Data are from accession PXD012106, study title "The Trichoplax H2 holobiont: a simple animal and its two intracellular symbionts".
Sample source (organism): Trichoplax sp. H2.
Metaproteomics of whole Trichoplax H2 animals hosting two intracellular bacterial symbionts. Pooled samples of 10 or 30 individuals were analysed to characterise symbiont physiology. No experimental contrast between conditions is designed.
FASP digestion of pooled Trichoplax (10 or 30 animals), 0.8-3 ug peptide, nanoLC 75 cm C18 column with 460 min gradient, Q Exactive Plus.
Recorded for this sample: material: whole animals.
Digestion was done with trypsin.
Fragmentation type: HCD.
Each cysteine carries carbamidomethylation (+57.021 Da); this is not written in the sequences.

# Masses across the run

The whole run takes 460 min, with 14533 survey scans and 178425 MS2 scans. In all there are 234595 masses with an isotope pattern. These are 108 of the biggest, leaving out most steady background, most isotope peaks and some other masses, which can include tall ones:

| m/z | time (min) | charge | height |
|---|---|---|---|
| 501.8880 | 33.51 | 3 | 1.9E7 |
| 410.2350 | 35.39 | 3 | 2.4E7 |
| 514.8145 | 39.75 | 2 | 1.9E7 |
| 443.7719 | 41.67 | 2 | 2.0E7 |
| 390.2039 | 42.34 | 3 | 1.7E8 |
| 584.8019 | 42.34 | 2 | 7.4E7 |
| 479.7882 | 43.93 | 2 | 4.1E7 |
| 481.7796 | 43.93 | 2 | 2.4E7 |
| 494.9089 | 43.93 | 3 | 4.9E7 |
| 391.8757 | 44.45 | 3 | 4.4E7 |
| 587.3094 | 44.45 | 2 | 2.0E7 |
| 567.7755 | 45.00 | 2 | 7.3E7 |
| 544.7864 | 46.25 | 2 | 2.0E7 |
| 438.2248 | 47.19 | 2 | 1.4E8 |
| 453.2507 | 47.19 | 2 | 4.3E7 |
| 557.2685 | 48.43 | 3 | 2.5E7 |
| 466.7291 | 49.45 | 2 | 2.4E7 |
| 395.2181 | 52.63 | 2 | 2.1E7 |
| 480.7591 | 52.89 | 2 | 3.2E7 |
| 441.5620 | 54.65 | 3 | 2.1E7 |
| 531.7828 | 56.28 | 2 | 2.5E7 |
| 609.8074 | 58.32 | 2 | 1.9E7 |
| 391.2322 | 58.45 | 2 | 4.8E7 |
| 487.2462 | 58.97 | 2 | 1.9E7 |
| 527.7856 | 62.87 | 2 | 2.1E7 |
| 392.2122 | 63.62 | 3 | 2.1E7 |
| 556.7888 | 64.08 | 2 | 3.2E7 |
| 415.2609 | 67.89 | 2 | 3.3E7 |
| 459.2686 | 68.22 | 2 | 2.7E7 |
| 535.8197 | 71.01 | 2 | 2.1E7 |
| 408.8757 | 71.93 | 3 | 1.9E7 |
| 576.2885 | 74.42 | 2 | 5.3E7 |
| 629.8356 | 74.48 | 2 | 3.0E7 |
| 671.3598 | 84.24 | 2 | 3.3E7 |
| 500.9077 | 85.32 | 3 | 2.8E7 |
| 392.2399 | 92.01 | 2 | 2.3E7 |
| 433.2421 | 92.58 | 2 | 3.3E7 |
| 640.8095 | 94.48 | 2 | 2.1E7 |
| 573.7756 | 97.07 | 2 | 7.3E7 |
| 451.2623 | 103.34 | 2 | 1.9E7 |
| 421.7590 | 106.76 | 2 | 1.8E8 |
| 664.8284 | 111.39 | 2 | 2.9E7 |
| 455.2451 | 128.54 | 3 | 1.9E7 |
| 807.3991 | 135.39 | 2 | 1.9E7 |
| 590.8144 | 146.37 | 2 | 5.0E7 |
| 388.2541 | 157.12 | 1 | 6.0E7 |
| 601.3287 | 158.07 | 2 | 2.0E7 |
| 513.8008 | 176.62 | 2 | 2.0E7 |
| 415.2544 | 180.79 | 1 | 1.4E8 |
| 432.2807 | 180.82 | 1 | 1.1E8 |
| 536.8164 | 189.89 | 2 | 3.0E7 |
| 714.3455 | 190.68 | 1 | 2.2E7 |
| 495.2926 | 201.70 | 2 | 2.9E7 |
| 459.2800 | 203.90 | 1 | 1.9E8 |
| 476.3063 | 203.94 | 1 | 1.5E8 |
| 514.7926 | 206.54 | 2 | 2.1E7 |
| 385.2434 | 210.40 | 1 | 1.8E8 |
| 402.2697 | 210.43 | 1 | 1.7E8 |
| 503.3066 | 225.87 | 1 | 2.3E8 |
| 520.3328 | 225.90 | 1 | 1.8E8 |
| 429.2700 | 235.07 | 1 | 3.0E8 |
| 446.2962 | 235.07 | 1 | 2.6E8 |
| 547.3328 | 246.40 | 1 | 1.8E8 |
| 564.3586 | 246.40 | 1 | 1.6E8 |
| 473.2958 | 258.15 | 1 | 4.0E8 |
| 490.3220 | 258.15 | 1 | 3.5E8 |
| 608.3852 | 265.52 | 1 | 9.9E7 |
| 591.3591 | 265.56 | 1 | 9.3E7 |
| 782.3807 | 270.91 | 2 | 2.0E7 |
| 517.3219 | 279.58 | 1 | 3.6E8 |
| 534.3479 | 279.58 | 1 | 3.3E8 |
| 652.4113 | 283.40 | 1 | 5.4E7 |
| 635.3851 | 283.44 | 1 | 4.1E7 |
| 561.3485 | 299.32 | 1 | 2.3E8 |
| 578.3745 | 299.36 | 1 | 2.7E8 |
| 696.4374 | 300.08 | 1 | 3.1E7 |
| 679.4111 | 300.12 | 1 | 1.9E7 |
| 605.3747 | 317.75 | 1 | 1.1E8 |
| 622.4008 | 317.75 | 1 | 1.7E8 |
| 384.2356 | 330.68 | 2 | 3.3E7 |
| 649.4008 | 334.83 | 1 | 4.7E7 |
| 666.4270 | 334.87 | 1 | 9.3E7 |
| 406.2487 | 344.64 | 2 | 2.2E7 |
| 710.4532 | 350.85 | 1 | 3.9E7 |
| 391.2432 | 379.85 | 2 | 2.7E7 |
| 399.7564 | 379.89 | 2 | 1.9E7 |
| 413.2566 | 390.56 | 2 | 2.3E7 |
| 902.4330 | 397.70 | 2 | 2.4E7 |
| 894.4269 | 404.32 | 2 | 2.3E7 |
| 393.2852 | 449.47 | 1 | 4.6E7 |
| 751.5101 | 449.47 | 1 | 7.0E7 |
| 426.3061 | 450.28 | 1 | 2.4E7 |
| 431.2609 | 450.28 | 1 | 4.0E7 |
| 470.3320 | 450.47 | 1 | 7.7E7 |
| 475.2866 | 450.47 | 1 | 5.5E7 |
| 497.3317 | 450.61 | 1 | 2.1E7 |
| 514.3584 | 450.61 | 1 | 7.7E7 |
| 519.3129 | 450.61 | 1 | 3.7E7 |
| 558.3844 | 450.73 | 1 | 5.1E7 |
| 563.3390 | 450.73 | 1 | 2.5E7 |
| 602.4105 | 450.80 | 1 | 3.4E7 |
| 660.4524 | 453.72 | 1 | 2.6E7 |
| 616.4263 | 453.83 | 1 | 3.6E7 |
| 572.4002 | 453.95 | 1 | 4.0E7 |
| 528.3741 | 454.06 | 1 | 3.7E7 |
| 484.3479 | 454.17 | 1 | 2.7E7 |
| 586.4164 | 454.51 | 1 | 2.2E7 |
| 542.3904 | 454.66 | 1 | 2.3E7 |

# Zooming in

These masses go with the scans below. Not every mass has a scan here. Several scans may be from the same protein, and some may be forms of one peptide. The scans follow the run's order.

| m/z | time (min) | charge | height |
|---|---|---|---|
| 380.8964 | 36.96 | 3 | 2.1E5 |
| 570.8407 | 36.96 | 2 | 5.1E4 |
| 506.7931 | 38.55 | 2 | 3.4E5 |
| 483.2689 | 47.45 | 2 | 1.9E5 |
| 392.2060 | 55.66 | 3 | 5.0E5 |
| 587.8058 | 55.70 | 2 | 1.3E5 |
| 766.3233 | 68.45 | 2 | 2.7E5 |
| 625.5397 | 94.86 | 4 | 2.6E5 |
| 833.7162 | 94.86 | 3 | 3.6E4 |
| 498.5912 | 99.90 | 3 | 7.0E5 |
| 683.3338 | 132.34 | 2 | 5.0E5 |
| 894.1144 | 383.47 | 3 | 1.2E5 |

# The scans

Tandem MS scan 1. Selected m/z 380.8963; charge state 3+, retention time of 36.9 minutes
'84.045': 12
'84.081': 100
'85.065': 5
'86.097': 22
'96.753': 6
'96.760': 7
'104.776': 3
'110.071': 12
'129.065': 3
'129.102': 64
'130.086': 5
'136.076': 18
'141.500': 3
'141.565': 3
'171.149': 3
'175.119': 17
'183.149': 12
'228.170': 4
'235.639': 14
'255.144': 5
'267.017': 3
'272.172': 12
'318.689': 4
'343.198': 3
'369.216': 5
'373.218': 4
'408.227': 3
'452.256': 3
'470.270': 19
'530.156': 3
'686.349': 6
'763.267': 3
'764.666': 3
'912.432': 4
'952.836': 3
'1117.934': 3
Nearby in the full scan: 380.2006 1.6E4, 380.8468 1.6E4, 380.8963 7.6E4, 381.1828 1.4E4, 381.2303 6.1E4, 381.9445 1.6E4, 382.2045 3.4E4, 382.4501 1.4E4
Ions assigned: [(84.081, "Imm-K-NH3"), (470.270, "y4"), (175.119, "y1"), (235.639, "y4++"), (272.172, "y2"), (686.349, "y6"), (255.144, "y2-NH3"), (228.170, "b2"), (373.218, "y3"), (452.256, "y4-H2O"), (343.198, "int. VKD")]
Peptide: KVVKDTPTPR
Conf.: 99%
Protein: LEM-like domain-containing protein (TRIADDRAFT_52400, B3RIA0, Trichoplax adhaerens)

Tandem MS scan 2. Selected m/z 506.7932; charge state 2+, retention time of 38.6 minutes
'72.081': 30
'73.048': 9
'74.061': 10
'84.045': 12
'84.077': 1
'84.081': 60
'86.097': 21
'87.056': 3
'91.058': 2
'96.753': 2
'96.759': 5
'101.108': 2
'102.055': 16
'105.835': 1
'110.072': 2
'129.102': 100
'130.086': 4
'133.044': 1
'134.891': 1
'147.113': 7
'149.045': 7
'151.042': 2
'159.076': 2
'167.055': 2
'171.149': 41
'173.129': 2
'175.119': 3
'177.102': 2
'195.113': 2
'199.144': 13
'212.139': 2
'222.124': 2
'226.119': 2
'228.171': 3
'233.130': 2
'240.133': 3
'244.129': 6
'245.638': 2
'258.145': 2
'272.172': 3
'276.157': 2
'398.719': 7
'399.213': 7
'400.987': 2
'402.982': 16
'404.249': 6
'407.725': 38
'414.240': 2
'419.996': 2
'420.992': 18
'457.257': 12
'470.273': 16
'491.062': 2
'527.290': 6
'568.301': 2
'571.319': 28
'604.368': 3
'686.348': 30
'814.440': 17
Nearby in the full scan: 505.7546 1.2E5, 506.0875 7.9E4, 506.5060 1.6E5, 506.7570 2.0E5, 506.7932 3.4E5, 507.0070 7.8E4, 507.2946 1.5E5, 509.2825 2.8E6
Against scan 1, this peptide measures about 128.10 Da lighter. Recurring here: that scan's y1, y2, y4 and y6.
Ions assigned: [(84.081, "Imm-K-NH3"), (171.149, "a2"), (407.725, "y7++"), (686.348, "y6"), (72.081, "Imm-V"), (571.319, "y5"), (814.440, "y7"), (470.273, "y4"), (199.144, "b2"), (457.257, "y8++"), (74.061, "Imm-T"), (398.719, "y7-H2O++"), (399.213, "y7-NH3++"), (244.129, "int. KD"), (228.171, "int. VK"), (175.119, "y1"), (272.172, "y2"), (101.108, "Imm-K")]
Peptide: VVKDTPTPR
Conf.: 99%
Protein: LEM-like domain-containing protein (TRIADDRAFT_52400, B3RIA0, Trichoplax adhaerens)

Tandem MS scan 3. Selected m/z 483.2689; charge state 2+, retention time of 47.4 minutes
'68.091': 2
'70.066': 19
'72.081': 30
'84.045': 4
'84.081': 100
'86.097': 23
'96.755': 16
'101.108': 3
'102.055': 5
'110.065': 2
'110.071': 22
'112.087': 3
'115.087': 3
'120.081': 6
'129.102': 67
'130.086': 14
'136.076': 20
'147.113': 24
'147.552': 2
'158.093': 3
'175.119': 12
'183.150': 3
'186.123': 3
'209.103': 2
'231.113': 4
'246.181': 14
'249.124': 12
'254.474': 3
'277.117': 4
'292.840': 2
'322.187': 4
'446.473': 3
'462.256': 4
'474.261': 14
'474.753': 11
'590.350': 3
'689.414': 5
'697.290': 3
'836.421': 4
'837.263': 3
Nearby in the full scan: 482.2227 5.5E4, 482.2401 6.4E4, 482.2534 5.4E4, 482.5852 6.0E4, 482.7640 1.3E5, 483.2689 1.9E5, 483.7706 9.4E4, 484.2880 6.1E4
Ions assigned: [(84.081, "Imm-K-NH3"), (129.102, "y1-H2O"), (72.081, "Imm-V"), (147.113, "y1"), (246.181, "y2"), (130.086, "y1-NH3"), (474.261, "p-H2O++"), (249.124, "a2"), (474.753, "p-NH3++"), (120.081, "Imm-F"), (102.055, "a1"), (689.414, "y6"), (84.045, "Imm-E-H2O"), (462.256, "y4"), (277.117, "b2"), (590.350, "y5"), (101.108, "Imm-K")]
Peptide: EFVKSEVK
Conf.: 85%
Protein: LEM-like domain-containing protein (TRIADDRAFT_52400, B3RIA0, Trichoplax adhaerens)

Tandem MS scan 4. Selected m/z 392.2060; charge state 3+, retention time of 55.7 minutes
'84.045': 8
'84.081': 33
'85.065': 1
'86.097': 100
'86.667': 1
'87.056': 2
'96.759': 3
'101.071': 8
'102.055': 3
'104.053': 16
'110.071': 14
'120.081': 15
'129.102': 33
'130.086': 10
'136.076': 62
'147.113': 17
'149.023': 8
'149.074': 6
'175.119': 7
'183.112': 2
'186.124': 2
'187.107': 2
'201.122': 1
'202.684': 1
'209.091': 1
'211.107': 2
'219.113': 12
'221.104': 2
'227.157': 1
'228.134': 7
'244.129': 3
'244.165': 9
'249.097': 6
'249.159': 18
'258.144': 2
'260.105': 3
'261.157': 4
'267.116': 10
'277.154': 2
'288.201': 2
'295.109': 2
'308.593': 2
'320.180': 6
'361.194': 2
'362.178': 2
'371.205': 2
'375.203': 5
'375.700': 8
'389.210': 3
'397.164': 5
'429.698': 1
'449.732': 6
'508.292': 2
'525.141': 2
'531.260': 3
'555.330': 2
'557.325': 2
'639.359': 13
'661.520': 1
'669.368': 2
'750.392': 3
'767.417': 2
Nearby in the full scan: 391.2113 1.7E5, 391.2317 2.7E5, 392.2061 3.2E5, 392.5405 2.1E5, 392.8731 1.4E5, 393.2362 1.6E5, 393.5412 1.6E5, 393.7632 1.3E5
Ions assigned: [(86.097, "Imm-L/I"), (136.076, "Imm-Y"), (129.102, "y1-H2O"), (84.081, "Imm-K-NH3"), (249.159, "a2"), (147.113, "y1"), (104.053, "Imm-M"), (110.071, "Imm-H"), (639.359, "y5"), (267.116, "int. YM-CO"), (130.086, "y1-NH3"), (101.071, "Imm-Q"), (84.045, "Imm-Q-NH3"), (375.700, "y6-NH3++"), (449.732, "y7++"), (320.180, "y5++"), (397.164, "int. MQH"), (261.157, "y2"), (531.260, "y8++"), (389.210, "y3"), (260.105, "int. MQ"), (244.129, "y2-NH3"), (750.392, "y6-NH3"), (295.109, "int. YM"), (371.205, "y3-H2O"), (767.417, "y6"), (87.056, "Imm-N"), (277.154, "b2")]
Peptide: LYMQHIQNK
Conf.: 99%
Protein: LEM-like domain-containing protein (TRIADDRAFT_52400, B3RIA0, Trichoplax adhaerens)

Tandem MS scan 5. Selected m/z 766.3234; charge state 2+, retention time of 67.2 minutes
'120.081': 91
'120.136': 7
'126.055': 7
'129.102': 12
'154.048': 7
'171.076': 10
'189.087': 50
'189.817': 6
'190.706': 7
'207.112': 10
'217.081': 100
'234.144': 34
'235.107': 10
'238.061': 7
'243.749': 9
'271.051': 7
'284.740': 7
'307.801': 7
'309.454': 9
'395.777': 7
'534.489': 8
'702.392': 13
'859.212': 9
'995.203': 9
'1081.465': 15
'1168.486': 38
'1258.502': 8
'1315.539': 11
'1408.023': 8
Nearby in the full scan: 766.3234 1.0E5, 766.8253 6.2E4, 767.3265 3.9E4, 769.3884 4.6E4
Ions assigned: [(217.081, "b2"), (120.081, "Imm-F"), (189.087, "a2"), (1168.486, "y11"), (234.144, "y2"), (1081.465, "y10"), (129.102, "y1-H2O"), (1315.539, "y12"), (207.112, "int. FS-CO"), (235.107, "int. FS")]
Peptide: SEFSSDDDTQSVSK
Conf.: 90%
Protein: LEM-like domain-containing protein (TRIADDRAFT_52400, B3RIA0, Trichoplax adhaerens)

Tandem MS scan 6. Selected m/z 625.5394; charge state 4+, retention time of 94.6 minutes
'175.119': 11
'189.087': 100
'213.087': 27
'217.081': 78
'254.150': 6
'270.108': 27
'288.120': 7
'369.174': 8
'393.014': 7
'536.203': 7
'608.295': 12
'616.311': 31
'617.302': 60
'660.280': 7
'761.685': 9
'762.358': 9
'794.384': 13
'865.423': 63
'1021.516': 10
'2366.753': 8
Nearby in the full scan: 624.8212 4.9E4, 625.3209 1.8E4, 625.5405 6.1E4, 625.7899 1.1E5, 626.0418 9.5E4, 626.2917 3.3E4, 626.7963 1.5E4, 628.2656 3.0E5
Ions assigned: [(189.087, "a2"), (217.081, "b2"), (865.423, "y8"), (617.302, "y12++"), (213.087, "int. DP"), (270.108, "b3-H2O"), (794.384, "y7"), (608.295, "y12-H2O++"), (1021.516, "y10"), (761.685, "y22+++"), (369.174, "int. PDGV"), (288.120, "b3")]
Peptide: SEATVKDGEFSDPDGVAEDSTSKK
Conf.: 90%
Protein: LEM-like domain-containing protein (TRIADDRAFT_52400, B3RIA0, Trichoplax adhaerens)

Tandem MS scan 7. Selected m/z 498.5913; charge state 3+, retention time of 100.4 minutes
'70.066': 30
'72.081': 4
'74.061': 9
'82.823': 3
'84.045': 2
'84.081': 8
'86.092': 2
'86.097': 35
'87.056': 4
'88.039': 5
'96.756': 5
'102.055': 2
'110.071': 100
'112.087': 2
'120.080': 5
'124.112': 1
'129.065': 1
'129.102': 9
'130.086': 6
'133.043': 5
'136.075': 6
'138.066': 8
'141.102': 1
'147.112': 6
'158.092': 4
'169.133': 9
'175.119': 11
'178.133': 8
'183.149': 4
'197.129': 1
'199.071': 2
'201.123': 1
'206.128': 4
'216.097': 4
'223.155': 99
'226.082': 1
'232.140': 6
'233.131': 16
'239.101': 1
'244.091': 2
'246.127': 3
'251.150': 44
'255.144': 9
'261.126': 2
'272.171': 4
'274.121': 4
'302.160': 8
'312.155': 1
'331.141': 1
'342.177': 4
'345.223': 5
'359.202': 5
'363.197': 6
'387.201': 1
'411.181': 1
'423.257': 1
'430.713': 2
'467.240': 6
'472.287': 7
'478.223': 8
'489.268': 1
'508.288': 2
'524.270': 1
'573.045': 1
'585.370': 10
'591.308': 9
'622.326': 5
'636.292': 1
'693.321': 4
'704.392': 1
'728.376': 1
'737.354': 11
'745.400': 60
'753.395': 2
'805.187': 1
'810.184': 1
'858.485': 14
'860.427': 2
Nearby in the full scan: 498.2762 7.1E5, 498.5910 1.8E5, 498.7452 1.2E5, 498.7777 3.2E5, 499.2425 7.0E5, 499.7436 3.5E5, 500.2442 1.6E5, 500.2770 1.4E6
Ions assigned: [(86.097, "Imm-L/I"), (70.066, "Imm-P"), (175.119, "y1"), (591.308, "y5"), (74.061, "Imm-T"), (478.223, "y4"), (84.081, "Imm-K-NH3"), (136.075, "Imm-Y"), (363.197, "y3"), (88.039, "Imm-D"), (158.092, "y1-NH3"), (693.321, "b7"), (112.087, "Imm-R-NH3"), (704.392, "y6"), (636.292, "b6"), (239.101, "b4-NH3++")]
Peptide: KYDSAAGPIIDSTR
Conf.: 99%
Protein: LEM-like domain-containing protein (TRIADDRAFT_52400, B3RIA0, Trichoplax adhaerens)
Probably co-isolated: M[Oxidation]IDNYLGR/2 at m/z 499.24, with y2 232.140, b2 261.126, y3 345.223, y4 508.288, y5 622.326, y6 737.354

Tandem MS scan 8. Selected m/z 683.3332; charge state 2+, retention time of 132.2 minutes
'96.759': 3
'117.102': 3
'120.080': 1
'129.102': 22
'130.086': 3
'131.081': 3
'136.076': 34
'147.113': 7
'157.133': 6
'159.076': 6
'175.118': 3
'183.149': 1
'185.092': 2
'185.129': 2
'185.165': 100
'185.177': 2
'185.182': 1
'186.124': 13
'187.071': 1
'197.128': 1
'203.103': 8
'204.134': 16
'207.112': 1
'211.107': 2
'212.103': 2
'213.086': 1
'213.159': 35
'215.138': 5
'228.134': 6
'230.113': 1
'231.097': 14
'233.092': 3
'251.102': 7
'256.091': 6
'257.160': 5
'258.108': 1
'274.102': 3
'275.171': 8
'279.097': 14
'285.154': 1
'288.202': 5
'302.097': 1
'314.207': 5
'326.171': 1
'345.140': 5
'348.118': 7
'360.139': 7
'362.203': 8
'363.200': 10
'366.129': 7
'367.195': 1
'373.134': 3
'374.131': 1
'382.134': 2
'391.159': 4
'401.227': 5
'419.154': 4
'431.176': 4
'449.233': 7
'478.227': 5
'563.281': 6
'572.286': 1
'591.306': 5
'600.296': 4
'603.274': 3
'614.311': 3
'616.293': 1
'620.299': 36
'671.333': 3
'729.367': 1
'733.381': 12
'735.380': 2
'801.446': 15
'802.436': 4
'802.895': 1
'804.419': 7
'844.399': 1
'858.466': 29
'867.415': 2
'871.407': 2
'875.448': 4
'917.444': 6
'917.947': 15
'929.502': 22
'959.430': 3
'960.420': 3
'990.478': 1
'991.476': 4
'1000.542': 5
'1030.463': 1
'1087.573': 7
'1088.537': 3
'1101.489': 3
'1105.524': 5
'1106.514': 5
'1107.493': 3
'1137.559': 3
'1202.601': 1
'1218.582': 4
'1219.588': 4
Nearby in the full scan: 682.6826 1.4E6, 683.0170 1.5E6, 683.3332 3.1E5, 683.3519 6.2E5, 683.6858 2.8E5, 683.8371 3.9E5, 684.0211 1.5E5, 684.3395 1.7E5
Relative to scan 7, the neutral mass is about 128.10 Da lighter. The peaks in common include scan 7's y1, y3, y4 and y5.
Ions assigned: [(136.076, "Imm-Y"), (858.466, "y8"), (929.502, "y9"), (801.446, "y7"), (279.097, "b2"), (363.200, "y3"), (1087.573, "y11"), (348.118, "b3-H2O"), (251.102, "a2"), (366.129, "b3"), (256.091, "int. DSA-H2O"), (1000.542, "y10"), (478.227, "y4"), (345.140, "int. DSAA"), (401.227, "y7++"), (591.306, "y5"), (419.154, "b4-H2O"), (274.102, "int. DSA"), (175.118, "y1"), (212.103, "int. SAA-H2O"), (230.113, "int. SAA"), (1202.601, "y12")]
Peptide: YDSAAGPIIDSTR
Conf.: 99%
Protein: LEM-like domain-containing protein (TRIADDRAFT_52400, B3RIA0, Trichoplax adhaerens)

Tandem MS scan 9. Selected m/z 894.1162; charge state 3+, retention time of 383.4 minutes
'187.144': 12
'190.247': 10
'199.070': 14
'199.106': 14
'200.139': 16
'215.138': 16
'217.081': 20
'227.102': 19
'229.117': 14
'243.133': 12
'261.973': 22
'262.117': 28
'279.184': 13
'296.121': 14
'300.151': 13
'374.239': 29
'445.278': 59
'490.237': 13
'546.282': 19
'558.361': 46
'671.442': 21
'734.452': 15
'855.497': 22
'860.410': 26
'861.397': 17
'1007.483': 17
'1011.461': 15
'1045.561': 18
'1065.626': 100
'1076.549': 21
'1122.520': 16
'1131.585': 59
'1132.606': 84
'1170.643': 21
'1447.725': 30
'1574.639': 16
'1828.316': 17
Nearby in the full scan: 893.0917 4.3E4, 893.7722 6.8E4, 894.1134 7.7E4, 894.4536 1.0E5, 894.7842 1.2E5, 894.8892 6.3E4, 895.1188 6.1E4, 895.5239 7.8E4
Ions assigned: [(445.278, "y4"), (1131.585, "y10"), (558.361, "y5"), (374.239, "y3"), (860.410, "b8"), (671.442, "y6"), (1007.483, "b9"), (199.106, "b2-NH3"), (300.151, "b3-NH3")]
Peptide: KSTDTNNVFNIDSLSDEELLANLK
Conf.: 90%
Protein: LEM-like domain-containing protein (TRIADDRAFT_52400, B3RIA0, Trichoplax adhaerens)

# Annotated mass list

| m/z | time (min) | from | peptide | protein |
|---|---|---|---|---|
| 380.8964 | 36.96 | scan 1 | KVVKDTPTPR | LEM-like domain-containing protein (B3RIA0) |
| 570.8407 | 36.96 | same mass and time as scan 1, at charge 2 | KVVKDTPTPR | LEM-like domain-containing protein (B3RIA0) |
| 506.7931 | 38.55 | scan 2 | VVKDTPTPR | LEM-like domain-containing protein (B3RIA0) |
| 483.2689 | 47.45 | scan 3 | EFVKSEVK | LEM-like domain-containing protein (B3RIA0) |
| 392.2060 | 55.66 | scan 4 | LYMQHIQNK | LEM-like domain-containing protein (B3RIA0) |
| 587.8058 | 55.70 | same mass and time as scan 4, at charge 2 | LYMQHIQNK | LEM-like domain-containing protein (B3RIA0) |
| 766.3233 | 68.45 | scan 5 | SEFSSDDDTQSVSK | LEM-like domain-containing protein (B3RIA0) |
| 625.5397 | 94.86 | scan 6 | SEATVKDGEFSDPDGVAEDSTSKK | LEM-like domain-containing protein (B3RIA0) |
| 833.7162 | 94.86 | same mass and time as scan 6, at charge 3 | SEATVKDGEFSDPDGVAEDSTSKK | LEM-like domain-containing protein (B3RIA0) |
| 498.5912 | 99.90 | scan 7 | KYDSAAGPIIDSTR | LEM-like domain-containing protein (B3RIA0) |
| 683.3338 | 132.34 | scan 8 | YDSAAGPIIDSTR | LEM-like domain-containing protein (B3RIA0) |
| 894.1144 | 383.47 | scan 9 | KSTDTNNVFNIDSLSDEELLANLK | LEM-like domain-containing protein (B3RIA0) |

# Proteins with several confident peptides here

- Scans 1, 2, 3, 4, 5, 6, 7, 8 and 9: 9 peptides of LEM-like domain-containing protein (TRIADDRAFT_52400, B3RIA0, Trichoplax adhaerens). These scans cover residues 41-49, 62-75, 87-124, 138-170 and 184-191 of its 258 residues.